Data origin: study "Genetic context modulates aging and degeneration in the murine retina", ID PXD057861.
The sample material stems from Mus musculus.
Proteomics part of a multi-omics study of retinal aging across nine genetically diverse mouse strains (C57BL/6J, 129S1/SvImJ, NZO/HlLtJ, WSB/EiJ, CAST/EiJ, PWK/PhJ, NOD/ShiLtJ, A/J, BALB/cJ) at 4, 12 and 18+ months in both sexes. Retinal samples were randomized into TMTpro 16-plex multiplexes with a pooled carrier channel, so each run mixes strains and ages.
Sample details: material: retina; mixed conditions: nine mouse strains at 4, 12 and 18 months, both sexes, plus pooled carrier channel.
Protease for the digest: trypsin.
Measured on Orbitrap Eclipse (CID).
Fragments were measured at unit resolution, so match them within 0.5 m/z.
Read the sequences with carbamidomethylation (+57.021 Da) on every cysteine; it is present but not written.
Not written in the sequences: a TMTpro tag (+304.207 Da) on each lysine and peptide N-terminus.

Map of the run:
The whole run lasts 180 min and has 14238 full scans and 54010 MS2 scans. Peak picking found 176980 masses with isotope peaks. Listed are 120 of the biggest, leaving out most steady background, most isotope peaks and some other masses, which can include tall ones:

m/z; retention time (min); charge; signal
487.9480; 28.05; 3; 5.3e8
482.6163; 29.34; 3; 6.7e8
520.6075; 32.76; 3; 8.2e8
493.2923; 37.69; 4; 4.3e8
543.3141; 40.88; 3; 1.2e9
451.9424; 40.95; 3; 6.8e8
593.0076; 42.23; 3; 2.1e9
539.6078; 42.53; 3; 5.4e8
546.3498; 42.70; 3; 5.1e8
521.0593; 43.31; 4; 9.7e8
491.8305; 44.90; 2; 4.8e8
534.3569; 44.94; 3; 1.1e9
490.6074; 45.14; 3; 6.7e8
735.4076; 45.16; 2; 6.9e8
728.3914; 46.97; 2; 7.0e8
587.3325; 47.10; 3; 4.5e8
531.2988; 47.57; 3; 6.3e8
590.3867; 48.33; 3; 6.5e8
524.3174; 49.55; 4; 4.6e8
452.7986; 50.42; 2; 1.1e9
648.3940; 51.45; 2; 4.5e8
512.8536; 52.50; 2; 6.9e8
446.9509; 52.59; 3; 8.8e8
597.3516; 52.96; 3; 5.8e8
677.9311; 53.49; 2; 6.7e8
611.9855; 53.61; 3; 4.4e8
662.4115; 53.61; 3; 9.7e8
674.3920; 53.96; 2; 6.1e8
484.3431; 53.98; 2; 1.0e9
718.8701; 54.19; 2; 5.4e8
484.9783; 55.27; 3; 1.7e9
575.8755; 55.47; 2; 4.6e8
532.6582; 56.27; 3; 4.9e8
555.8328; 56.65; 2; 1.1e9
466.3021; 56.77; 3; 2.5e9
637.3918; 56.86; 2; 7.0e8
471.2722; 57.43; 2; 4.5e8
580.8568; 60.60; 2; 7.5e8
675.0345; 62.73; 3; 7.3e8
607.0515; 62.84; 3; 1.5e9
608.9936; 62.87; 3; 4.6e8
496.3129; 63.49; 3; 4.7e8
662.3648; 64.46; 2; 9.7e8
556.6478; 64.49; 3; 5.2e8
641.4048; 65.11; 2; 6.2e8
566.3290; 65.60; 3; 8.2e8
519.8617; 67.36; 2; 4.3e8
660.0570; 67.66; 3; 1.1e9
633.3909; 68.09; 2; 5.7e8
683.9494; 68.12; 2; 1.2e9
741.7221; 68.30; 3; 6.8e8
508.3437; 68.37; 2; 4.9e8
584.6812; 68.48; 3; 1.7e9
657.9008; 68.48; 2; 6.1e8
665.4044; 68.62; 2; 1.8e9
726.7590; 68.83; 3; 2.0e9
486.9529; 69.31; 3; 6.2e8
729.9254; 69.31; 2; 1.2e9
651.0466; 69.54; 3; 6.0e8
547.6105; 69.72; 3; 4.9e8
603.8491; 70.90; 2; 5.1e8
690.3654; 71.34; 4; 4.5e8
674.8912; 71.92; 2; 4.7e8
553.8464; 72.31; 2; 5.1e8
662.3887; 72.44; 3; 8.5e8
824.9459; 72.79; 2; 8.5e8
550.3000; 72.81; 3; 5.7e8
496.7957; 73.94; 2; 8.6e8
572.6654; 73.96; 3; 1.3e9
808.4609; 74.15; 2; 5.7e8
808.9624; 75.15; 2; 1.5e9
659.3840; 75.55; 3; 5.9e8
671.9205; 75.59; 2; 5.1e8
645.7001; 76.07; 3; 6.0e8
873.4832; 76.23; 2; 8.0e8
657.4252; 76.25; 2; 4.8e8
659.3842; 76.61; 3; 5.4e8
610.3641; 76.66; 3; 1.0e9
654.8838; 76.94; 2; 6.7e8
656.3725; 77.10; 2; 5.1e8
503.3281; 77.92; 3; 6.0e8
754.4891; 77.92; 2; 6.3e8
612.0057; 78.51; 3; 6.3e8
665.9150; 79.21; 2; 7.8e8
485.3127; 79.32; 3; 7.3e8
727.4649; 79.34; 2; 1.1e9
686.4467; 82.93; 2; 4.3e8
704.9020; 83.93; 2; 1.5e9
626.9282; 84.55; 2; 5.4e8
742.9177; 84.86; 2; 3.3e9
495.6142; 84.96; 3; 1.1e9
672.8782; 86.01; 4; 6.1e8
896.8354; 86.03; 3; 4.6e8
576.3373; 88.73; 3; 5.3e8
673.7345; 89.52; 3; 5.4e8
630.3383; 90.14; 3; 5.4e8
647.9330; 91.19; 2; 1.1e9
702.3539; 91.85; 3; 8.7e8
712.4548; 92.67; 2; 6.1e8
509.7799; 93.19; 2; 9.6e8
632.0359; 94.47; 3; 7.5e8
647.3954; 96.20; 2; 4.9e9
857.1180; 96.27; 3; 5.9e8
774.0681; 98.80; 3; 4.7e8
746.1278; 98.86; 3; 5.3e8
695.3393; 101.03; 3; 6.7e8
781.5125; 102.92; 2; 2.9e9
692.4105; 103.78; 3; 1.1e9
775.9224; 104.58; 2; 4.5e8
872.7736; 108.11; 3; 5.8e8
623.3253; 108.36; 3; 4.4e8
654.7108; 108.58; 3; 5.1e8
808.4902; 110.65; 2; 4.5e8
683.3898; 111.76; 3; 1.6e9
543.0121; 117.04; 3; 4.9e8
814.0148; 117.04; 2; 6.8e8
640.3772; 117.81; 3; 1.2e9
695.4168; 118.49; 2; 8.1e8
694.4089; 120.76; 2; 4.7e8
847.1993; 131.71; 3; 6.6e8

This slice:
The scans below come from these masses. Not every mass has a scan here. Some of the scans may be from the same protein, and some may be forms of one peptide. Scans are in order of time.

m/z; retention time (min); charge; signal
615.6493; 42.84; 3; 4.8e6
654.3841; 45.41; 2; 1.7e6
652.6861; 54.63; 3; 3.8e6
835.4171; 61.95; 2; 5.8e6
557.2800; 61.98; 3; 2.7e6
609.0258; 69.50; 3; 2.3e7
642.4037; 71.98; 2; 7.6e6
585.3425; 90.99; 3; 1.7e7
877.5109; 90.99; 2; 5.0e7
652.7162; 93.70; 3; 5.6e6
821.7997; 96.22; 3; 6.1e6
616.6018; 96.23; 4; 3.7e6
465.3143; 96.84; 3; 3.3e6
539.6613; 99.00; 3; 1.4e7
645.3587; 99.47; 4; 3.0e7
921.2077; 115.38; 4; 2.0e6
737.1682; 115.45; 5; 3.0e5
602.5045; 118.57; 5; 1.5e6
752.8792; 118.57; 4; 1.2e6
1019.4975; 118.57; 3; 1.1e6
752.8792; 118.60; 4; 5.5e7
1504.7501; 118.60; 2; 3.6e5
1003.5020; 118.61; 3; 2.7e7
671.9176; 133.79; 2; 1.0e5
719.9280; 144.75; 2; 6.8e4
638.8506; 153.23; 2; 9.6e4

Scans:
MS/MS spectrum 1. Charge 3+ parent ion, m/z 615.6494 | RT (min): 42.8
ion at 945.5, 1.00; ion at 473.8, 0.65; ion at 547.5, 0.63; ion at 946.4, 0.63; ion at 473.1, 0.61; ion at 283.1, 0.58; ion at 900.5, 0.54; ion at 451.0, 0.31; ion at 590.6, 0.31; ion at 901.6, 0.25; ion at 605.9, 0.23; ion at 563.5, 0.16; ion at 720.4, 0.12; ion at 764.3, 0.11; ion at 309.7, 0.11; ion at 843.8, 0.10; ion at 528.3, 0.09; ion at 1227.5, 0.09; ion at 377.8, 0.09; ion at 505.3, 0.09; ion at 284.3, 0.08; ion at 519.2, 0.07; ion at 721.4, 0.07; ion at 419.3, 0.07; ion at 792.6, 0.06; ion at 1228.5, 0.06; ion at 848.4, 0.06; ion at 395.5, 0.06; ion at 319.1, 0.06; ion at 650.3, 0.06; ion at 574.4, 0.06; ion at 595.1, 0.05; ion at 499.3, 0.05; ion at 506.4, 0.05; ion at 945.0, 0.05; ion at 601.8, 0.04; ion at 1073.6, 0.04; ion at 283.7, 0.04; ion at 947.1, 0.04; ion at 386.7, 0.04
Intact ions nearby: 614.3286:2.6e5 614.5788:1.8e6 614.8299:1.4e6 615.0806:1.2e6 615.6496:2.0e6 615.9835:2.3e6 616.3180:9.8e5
Possible sequences:
#1 NQAPGQPGASQWGSR - 99%
Peak labels: {"b3²⁺": 309.7, "y3": 319.1, "b1": 419.3, "b6²⁺": 451.0, "y9²⁺": 473.1, "b7²⁺": 499.3, "y4": 505.3, "b2": 547.5, "b9²⁺": 563.5, "y6": 720.4, "y6 M+1": 721.4, "b12²⁺": 764.3, "b13²⁺": 792.6, "y8": 848.4, "b6": 900.5, "b6 M+1": 901.6, "y9": 945.5, "y9 M+1": 946.4, "y10": 1073.6, "y12": 1227.5, "y12 M+1": 1228.5}

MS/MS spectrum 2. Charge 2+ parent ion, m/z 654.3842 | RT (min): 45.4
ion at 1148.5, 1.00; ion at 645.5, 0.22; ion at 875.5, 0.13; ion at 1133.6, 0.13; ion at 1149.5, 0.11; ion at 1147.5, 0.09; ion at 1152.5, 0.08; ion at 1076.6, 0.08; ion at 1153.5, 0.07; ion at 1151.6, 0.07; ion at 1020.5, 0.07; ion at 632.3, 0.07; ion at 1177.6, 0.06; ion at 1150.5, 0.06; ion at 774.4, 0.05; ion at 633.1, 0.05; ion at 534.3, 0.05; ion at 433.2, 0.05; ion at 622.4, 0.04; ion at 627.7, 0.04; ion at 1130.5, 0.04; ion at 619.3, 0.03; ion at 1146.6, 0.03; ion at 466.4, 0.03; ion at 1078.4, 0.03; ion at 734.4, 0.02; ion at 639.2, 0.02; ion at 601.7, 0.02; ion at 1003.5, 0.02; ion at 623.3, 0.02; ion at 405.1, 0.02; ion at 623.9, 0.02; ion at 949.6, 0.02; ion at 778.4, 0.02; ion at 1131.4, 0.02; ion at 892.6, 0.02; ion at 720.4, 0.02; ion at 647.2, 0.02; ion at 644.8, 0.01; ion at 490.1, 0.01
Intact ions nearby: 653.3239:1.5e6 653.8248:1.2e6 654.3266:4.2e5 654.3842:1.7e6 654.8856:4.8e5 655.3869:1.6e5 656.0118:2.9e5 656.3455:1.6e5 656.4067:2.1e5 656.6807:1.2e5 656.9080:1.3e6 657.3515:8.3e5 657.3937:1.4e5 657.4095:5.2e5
Possible sequences:
#1 QTISGTGALR - 99%
Peak labels: {"b1": 433.2, "b2": 534.3, "a3": 619.3, "p-H2O²⁺": 645.5, "b4": 734.4, "y9": 875.5, "b7": 949.6, "b8-NH3": 1003.5, "b8": 1020.5, "b9": 1133.6}

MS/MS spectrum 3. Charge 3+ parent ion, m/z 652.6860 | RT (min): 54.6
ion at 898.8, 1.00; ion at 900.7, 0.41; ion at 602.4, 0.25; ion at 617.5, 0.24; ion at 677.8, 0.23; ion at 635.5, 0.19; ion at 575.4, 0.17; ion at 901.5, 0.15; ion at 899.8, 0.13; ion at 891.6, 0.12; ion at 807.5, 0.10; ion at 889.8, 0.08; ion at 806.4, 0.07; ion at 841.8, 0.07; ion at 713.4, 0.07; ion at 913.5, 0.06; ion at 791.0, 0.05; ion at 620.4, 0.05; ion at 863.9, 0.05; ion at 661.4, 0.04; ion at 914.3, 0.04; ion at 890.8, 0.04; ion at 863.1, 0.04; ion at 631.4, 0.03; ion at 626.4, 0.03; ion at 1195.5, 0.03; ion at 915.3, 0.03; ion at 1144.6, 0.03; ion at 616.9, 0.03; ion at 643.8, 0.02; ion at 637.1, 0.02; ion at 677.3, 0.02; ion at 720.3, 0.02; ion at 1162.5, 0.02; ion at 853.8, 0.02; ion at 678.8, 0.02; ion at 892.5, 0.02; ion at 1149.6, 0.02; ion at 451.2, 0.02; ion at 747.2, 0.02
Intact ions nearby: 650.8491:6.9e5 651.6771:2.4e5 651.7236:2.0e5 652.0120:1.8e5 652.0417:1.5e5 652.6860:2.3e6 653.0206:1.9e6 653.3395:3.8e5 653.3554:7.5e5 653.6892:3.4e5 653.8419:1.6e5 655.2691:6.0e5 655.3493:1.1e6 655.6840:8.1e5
Possible sequences:
#1 ASGDGDKDAWAVR - 99%
Peak labels: {"y7²⁺": 575.4, "y5": 602.4, "b4-H2O": 617.5, "b7²⁺": 620.4, "b4": 635.5, "y9²⁺": 661.4, "b8²⁺": 677.8, "b9²⁺": 713.4, "y12²⁺": 791.0, "b10²⁺": 806.4, "b6": 807.5, "b12²⁺": 891.6}

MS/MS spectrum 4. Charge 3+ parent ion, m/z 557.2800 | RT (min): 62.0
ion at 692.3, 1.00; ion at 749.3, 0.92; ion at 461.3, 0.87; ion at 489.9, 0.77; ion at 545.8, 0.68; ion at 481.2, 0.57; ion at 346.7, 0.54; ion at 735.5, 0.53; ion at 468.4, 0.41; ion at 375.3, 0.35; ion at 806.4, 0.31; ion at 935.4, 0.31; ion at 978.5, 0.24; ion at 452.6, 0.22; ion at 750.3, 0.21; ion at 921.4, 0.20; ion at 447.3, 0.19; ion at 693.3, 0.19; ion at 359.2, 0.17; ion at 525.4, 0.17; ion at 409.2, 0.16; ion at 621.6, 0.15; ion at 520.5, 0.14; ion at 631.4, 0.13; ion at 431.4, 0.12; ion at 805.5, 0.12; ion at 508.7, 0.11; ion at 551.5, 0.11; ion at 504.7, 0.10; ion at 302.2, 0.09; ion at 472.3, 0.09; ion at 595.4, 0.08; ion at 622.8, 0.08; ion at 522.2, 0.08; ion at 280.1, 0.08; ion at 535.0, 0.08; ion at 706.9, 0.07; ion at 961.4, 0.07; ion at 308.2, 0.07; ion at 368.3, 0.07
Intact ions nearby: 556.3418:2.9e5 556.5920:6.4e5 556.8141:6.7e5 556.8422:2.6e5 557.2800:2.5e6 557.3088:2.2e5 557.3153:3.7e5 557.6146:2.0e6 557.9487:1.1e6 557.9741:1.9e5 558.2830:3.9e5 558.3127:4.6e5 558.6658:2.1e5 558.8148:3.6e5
Possible sequences:
#1 SQTNWGPGESFR - 99%
Peak labels: {"y6²⁺": 346.7, "b4²⁺": 368.3, "y7²⁺": 375.3, "y3": 409.2, "b5²⁺": 461.3, "y8²⁺": 468.4, "b6²⁺": 489.9, "y9²⁺": 525.4, "p-H2O³⁺": 551.5, "y5": 595.4, "y6": 692.3, "y6 M+1": 693.3, "b4": 735.5, "y7": 749.3, "y7 M+1": 750.3, "b5": 921.4, "y8": 935.4, "b6-NH3": 961.4, "b6": 978.5}

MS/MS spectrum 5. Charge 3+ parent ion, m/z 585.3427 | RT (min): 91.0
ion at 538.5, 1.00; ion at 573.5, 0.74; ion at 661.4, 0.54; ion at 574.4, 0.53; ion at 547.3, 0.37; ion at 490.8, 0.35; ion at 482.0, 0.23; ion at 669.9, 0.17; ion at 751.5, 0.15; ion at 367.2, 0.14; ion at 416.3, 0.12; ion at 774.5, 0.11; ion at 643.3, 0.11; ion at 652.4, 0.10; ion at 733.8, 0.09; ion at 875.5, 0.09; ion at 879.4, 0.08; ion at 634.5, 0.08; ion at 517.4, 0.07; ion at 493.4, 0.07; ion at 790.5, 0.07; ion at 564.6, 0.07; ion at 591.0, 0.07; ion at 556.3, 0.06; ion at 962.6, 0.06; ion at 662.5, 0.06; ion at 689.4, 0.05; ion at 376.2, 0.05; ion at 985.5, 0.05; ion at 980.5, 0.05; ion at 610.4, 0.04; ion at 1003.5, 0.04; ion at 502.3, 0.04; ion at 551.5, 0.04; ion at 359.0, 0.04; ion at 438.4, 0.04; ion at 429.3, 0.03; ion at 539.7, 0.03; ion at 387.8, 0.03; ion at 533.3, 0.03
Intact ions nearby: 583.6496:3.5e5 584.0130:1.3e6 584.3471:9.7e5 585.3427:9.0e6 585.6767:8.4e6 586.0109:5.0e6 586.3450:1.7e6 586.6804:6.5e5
Against scan 2, the neutral mass is about 446.25 Da heavier. Recurring here: that scan's y9. Moved by the same mass: that scan's b1 to 879.4 (b5 here), b2 to 980.5 (b6 here).
Possible sequences:
#1 FVTVQTISGTGALR - 99%
Peak labels: {"y8²⁺": 387.8, "y4": 416.3, "y9-H2O²⁺": 429.3, "y9²⁺": 438.4, "b6²⁺": 490.8, "y10²⁺": 502.3, "y5": 517.4, "b2-H2O": 533.3, "b7-H2O²⁺": 538.5, "b7²⁺": 547.3, "b2": 551.5, "y6-H2O": 556.3, "y6": 574.4, "b8²⁺": 591.0, "b9-H2O²⁺": 610.4, "b3-H2O": 634.5, "b3": 652.4, "y7": 661.4, "y7 M+1": 662.5, "b10²⁺": 669.9, "b11-H2O²⁺": 689.4, "b12²⁺": 733.8, "b4": 751.5, "y8": 774.5, "b13²⁺": 790.5, "y9": 875.5, "b5": 879.4, "b6-H2O": 962.6, "b6": 980.5, "y10": 1003.5}

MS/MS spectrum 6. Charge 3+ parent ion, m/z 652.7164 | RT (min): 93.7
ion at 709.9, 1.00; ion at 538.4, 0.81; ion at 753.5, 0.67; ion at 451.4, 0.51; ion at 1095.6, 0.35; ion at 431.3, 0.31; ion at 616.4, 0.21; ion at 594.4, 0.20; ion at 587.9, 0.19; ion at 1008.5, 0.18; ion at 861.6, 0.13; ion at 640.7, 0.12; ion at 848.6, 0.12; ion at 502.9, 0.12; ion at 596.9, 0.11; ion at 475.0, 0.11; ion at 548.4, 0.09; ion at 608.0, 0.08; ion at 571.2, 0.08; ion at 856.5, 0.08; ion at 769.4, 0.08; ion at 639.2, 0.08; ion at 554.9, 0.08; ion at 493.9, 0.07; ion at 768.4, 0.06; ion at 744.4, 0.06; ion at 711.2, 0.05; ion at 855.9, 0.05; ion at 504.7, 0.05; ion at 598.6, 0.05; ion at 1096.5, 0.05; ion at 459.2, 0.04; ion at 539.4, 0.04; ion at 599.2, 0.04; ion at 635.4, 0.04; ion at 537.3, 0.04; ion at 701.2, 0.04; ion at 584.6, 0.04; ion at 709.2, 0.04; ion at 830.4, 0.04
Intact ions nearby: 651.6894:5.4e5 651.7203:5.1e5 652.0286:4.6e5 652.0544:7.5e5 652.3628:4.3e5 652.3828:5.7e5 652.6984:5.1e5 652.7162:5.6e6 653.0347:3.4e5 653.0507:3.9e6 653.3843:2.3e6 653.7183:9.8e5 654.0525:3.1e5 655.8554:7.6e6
Possible sequences:
#1 ELTSICSPIISK - 90%
Peak labels: {"y5²⁺": 431.3, "y1": 451.4, "y6²⁺": 475.0, "y2": 538.4, "b7²⁺": 548.4, "y7²⁺": 554.9, "b8-H2O²⁺": 587.9, "b8²⁺": 596.9, "b10²⁺": 709.9, "b11²⁺": 753.5, "b5": 848.6, "y5": 861.6, "b6": 1008.5, "b7": 1095.6, "b7 M+1": 1096.5}

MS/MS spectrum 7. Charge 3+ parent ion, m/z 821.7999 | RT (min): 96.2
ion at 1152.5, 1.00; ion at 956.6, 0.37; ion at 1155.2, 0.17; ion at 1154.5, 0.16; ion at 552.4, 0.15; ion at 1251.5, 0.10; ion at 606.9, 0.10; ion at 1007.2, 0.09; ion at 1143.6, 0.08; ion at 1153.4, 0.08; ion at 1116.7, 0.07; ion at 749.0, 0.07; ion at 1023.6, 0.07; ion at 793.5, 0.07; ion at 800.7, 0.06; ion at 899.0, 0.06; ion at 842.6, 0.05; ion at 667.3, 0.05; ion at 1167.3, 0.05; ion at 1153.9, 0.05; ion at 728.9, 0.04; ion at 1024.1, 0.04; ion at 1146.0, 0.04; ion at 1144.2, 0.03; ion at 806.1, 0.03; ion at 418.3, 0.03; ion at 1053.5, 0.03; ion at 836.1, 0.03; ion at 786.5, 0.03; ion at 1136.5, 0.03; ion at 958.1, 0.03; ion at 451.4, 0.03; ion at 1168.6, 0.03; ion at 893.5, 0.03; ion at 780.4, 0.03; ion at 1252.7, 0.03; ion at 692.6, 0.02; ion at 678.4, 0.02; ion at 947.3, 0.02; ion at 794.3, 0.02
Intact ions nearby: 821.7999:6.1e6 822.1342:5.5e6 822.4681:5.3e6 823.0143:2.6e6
Possible sequences:
#1 IMEDTIEDKLDTK - 99%
Peak labels: {"b1": 418.3, "y1": 451.4, "y2": 552.4, "y5²⁺": 606.9, "y3": 667.3, "b3": 678.4, "y7²⁺": 728.9, "y4": 780.4, "b4": 793.5, "b4 M+1": 794.3, "y9²⁺": 836.1, "b9²⁺": 842.6, "y10²⁺": 893.5, "b10²⁺": 899.0, "b11²⁺": 956.6, "y11²⁺": 958.1, "b12²⁺": 1007.2, "y12²⁺": 1023.6, "b7": 1136.5, "b8": 1251.5, "b8 M+1": 1252.7}

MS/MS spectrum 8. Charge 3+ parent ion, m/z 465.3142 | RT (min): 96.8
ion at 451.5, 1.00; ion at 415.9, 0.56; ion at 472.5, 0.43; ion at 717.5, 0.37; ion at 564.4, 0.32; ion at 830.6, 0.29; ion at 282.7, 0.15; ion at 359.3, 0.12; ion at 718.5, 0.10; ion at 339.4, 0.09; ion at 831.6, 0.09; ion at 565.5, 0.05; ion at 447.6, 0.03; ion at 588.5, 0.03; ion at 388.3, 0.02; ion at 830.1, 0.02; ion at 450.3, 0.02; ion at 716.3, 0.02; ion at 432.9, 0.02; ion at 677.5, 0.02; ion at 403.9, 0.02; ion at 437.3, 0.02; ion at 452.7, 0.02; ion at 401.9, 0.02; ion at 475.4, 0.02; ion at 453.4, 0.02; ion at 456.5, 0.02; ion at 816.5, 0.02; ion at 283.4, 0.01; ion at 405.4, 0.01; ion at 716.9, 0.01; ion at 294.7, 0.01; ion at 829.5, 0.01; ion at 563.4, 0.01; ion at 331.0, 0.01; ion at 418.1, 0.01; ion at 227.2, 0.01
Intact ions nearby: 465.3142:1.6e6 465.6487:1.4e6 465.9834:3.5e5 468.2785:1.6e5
Possible sequences:
#1 IGIEIIK - 75%
#2 LLGELLK - 5%
#3 IIGELLK - 5%
Peak labels, assuming the first: {"y2²⁺": 282.7, "y3²⁺": 339.4, "b4²⁺": 359.3, "b5²⁺": 415.9, "y1": 451.5, "b6²⁺": 472.5, "y2": 564.4, "y2 M+1": 565.5, "b3": 588.5, "b4": 717.5, "b4 M+1": 718.5, "b5": 830.6, "b5 M+1": 831.6}

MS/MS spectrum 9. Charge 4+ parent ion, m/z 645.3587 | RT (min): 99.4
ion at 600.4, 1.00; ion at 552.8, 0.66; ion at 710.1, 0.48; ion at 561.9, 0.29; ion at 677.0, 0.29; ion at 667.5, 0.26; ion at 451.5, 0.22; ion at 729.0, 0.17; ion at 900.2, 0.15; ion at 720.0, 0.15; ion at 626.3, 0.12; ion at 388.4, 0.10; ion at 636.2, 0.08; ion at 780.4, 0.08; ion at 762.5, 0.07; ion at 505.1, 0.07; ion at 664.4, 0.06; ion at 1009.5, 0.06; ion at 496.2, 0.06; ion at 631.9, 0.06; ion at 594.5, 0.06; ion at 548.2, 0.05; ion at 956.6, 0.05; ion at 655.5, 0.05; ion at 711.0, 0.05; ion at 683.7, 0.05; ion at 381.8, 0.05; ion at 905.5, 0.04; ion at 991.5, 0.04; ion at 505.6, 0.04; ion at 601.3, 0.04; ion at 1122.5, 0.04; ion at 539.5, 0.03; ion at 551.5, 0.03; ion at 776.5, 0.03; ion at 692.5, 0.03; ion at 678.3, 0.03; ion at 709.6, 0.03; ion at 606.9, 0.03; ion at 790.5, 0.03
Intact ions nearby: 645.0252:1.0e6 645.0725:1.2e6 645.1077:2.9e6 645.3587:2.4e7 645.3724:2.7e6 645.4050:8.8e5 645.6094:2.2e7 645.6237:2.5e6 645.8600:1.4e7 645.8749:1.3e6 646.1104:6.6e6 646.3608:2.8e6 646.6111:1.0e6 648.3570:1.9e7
Compared with scan 7, this peptide measures about 115.03 Da heavier. Recurring here: that scan's y1, y3 and y7²⁺. Shifted by that mass, divided by the ion's charge: that scan's b9²⁺ to 900.2 (b10²⁺ here), b10²⁺ to 956.6 (b11²⁺ here).
Possible sequences:
#1 DIMEDTIEDKLDTK - 99%
Peak labels: {"y1": 451.5, "b7-H2O²⁺ or y2": 552.8, "b7²⁺": 561.9, "b8²⁺": 626.3, "b3": 664.4, "y3": 667.5, "y12-H2O³⁺": 677.0, "y7-H2O²⁺": 720.0, "y7²⁺": 729.0, "y4-H2O": 762.5, "b10²⁺": 900.2, "b11²⁺": 956.6, "b6-H2O": 991.5, "b6": 1009.5, "b7": 1122.5}

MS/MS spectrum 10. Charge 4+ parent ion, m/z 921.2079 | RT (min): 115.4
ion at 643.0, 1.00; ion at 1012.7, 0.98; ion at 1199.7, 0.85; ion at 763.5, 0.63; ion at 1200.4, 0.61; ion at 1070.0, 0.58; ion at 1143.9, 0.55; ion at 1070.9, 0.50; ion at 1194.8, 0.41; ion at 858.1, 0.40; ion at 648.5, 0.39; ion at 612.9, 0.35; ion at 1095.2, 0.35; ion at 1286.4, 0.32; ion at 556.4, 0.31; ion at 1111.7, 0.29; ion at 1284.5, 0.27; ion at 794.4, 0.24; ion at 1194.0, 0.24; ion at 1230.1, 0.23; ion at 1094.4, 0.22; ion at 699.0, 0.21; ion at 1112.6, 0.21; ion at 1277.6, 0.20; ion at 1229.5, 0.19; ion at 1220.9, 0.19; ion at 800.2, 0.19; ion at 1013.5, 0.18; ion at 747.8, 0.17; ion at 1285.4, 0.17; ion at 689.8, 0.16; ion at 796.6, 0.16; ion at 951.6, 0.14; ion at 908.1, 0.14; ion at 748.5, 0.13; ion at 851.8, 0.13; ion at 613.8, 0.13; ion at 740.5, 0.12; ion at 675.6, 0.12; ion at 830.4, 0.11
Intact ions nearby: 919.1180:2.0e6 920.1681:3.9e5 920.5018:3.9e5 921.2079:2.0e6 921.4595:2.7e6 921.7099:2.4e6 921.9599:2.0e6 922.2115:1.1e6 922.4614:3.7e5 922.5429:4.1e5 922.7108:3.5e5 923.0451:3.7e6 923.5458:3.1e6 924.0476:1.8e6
Possible sequences:
#1 VCEDFGVIATFDPKPIPGNWNGAGCHTN - 90%
Peak labels: {"y16³⁺ or b3-H2O": 675.6, "y14²⁺": 747.8, "y19³⁺": 796.6, "y8": 830.4, "y21³⁺": 858.1, "b6 or y16²⁺": 1012.7, "y17²⁺": 1070.0, "b7": 1111.7, "b7 M+1": 1112.6, "y18²⁺": 1143.9, "y19²⁺": 1194.0, "b16²⁺": 1199.7, "y20-H2O²⁺": 1220.9, "y20²⁺": 1230.1, "y12": 1284.5, "y12 M+1": 1285.4, "y21²⁺": 1286.4}

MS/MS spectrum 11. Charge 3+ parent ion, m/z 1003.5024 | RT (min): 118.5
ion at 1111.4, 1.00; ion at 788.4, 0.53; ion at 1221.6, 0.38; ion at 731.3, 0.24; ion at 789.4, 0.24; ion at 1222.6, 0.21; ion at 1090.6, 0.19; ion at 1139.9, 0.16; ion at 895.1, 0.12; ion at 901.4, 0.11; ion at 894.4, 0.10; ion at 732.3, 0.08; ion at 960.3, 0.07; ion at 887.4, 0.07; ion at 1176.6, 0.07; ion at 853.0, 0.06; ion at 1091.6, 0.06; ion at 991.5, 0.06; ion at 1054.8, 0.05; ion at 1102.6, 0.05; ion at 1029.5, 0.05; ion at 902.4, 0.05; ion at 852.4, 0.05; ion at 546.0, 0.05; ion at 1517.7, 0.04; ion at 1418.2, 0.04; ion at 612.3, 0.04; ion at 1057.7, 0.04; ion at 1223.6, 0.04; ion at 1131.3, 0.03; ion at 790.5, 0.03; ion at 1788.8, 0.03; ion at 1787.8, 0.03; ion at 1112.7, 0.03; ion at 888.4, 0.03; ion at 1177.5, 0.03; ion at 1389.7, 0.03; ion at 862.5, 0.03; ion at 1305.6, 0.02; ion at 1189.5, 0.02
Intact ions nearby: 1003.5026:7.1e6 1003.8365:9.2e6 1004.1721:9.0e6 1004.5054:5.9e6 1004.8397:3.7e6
Possible sequences:
#1 ITGTNAEVMPAQWEFQIGPCEGIR - 99%
Peak labels: {"y6": 731.3, "y6 M+1": 732.3, "y7": 788.4, "y7 M+1": 789.4, "b13²⁺": 852.4, "b6": 862.5, "y15²⁺": 894.4, "y8": 901.4, "y8 M+1": 902.4, "b7": 991.5, "y9": 1029.5, "b16²⁺": 1054.8, "b8": 1090.6, "b8 M+1": 1091.6, "b17²⁺": 1111.4, "b18²⁺": 1139.9, "y10": 1176.6, "y10 M+1": 1177.5, "b9": 1221.6, "b9 M+1": 1222.6, "y11": 1305.6, "b11": 1389.7, "b12": 1517.7, "y15": 1787.8, "y15 M+1": 1788.8}

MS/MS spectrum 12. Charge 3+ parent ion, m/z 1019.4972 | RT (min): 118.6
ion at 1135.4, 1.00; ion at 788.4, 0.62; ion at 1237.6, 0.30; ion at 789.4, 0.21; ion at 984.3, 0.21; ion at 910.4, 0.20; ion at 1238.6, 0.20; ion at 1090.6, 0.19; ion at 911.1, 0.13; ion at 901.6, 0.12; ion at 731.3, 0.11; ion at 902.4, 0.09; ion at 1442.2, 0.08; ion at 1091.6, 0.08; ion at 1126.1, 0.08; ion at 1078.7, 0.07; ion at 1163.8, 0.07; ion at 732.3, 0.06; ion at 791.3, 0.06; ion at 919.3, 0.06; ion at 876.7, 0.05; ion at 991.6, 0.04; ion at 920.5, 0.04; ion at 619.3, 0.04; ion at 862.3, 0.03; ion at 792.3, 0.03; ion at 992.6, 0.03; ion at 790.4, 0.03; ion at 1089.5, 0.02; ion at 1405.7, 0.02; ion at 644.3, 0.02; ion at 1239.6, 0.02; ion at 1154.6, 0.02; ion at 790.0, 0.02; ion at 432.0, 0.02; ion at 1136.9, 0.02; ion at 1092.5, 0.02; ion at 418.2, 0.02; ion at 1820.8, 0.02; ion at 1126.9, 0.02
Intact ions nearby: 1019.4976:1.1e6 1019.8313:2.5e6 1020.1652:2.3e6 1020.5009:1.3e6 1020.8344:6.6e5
Possible sequences:
#1 ITGTNAEVM[Oxidation]PAQW[Dioxidation]EFQIGPCEGIR - 40%
Peak labels: {"b1": 418.2, "b9²⁺": 619.3, "y6": 731.3, "y6 M+1": 732.3, "y7": 788.4, "y7 M+1": 789.4, "b5": 791.3, "b5 M+1": 792.3, "b13²⁺": 876.7, "y8": 901.6, "y8 M+1": 902.4, "y15²⁺": 910.4, "y16²⁺": 984.3, "b7": 991.6, "b7 M+1": 992.6, "b16²⁺": 1078.7, "b8": 1090.6, "b8 M+1": 1091.6, "b17-H2O²⁺": 1126.1, "b17²⁺": 1135.4, "b18-H2O²⁺": 1154.6, "b18²⁺": 1163.8, "b9": 1237.6, "b9 M+1": 1238.6, "b11": 1405.7}

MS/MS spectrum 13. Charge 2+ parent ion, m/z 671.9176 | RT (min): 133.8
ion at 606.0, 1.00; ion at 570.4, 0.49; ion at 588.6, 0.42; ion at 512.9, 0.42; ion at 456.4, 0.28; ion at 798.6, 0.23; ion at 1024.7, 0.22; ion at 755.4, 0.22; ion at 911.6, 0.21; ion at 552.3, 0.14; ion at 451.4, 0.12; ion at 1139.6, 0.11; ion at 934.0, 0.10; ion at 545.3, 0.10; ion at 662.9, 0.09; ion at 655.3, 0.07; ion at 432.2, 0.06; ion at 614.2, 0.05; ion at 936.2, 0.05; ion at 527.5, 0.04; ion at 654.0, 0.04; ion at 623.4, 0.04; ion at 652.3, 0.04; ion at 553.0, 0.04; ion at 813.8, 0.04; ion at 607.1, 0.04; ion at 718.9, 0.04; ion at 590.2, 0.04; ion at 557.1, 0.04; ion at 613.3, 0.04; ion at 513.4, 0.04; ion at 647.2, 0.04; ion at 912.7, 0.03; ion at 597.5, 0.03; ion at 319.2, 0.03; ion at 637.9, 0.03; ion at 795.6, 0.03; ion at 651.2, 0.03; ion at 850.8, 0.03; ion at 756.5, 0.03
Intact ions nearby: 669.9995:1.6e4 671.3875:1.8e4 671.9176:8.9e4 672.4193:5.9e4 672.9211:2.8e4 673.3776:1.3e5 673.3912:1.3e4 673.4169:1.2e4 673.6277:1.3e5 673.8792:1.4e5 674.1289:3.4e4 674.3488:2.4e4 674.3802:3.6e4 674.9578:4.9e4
Possible sequences:
#1 AIVPILLDAN - 99%
Peak labels: {"y3": 319.2, "y4": 432.2, "y5": 545.3, "b3-H2O": 570.4, "b3": 588.6, "p-H2O²⁺": 662.9, "y7": 755.4, "y7 M+1": 756.5, "b5": 798.6, "b6": 911.6, "b6 M+1": 912.7, "b7": 1024.7, "b8": 1139.6}

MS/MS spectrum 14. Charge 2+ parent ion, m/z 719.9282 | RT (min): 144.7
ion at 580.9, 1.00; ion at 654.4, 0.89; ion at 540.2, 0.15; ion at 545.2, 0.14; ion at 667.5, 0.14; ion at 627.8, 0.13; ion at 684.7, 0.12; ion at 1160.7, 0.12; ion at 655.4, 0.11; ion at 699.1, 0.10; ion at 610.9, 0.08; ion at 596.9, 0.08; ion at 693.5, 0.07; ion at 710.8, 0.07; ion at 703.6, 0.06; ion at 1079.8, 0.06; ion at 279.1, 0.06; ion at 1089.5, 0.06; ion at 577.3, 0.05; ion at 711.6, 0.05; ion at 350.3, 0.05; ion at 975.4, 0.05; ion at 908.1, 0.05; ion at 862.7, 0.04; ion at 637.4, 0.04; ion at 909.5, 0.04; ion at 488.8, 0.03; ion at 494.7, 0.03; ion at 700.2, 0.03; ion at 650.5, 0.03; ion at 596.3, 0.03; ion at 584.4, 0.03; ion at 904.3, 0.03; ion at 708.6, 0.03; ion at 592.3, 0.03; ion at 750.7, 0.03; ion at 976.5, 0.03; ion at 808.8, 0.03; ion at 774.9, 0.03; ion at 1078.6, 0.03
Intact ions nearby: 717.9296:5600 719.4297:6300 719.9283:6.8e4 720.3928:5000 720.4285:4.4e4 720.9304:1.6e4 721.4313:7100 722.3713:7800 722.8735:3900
Possible sequences:
#1 TLTEINIAFL - 85%
Peak labels: {"y2": 279.1, "y3": 350.3, "y5": 577.3, "a3": 592.3, "b7": 1089.5, "b8": 1160.7}

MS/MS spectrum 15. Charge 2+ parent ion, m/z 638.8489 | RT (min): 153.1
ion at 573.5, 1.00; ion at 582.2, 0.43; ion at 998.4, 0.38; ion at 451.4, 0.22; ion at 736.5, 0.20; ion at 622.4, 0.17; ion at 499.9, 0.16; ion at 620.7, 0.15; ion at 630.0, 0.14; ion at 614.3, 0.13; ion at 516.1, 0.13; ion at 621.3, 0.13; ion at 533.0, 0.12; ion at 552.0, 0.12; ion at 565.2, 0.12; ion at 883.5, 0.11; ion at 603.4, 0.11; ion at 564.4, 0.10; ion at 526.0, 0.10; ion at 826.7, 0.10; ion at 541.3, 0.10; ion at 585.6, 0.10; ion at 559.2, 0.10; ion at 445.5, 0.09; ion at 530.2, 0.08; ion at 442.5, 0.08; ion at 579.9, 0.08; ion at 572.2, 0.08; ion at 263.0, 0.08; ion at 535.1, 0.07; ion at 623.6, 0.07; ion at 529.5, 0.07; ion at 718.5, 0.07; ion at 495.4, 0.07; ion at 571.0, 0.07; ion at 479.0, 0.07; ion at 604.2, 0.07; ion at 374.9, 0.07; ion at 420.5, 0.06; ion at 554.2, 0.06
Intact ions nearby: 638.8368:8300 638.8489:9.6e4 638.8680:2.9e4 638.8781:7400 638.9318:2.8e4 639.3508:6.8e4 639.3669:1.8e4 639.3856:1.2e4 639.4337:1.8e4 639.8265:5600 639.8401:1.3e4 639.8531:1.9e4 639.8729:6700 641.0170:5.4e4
Possible sequences:
#1 NFGLFDFL - 90%
Peak labels: {"y4": 541.3, "b3": 623.6, "p-H2O²⁺": 630.0, "b4-H2O": 718.5, "b4": 736.5, "b5": 883.5, "b6": 998.4}

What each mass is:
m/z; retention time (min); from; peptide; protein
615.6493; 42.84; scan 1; NQAPGQPGASQWGSR; Dazap1
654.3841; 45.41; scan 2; QTISGTGALR; Got2
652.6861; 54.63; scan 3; ASGDGDKDAWAVR; Got2
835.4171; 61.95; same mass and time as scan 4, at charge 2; SQTNWGPGESFR; Lmnb2
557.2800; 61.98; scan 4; SQTNWGPGESFR; Lmnb2
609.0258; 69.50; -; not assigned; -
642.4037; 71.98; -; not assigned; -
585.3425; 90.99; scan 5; FVTVQTISGTGALR; Got2
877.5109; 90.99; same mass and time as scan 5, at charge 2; FVTVQTISGTGALR; Got2
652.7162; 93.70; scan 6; ELTSICSPIISK; Hspa4
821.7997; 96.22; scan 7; IMEDTIEDKLDTK; Stxbp1
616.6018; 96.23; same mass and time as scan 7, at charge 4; IMEDTIEDKLDTK; Stxbp1
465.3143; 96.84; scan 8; IGIEIIK (uncertain); Hspd1, if the peptide is right
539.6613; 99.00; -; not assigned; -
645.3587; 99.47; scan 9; DIMEDTIEDKLDTK; Stxbp1
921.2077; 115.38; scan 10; VCEDFGVIATFDPKPIPGNWNGAGCHTN; Glul
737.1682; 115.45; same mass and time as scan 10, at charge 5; VCEDFGVIATFDPKPIPGNWNGAGCHTN; Glul
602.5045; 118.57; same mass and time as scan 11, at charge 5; ITGTNAEVMPAQWEFQIGPCEGIR; Glul
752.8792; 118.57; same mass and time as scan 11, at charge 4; ITGTNAEVMPAQWEFQIGPCEGIR; Glul
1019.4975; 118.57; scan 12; ITGTNAEVM[Oxidation]PAQW[Dioxidation]EFQIGPCEGIR (only a guess); Glul, if the peptide is right
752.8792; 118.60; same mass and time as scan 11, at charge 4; ITGTNAEVMPAQWEFQIGPCEGIR; Glul
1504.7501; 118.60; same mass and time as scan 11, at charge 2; ITGTNAEVMPAQWEFQIGPCEGIR; Glul
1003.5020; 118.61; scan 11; ITGTNAEVMPAQWEFQIGPCEGIR; Glul
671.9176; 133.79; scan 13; AIVPILLDAN; Stxbp1
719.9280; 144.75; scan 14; TLTEINIAFL; Stxbp1
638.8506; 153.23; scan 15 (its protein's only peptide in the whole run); NFGLFDFL; Dvl3 (rests on one peptide)

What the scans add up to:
- Scans 2, 3 and 5: 3 peptides of Aspartate aminotransferase, mitochondrial (Got2, P05202). These scans cover residues 126-139 and 250-262 of its 430 residues.
- Scans 7, 9, 13 and 14: 4 peptides of Syntaxin-binding protein 1 (Stxbp1, O08599). These scans cover residues 129-138, 389-398 and 484-497 of its 594 residues.
- Scans 10 and 11: 2 peptides of Glutamine synthetase (Glul, P15105). These scans cover residues 190-213 and 228-255 of its 373 residues. Scan 12 may belong here too.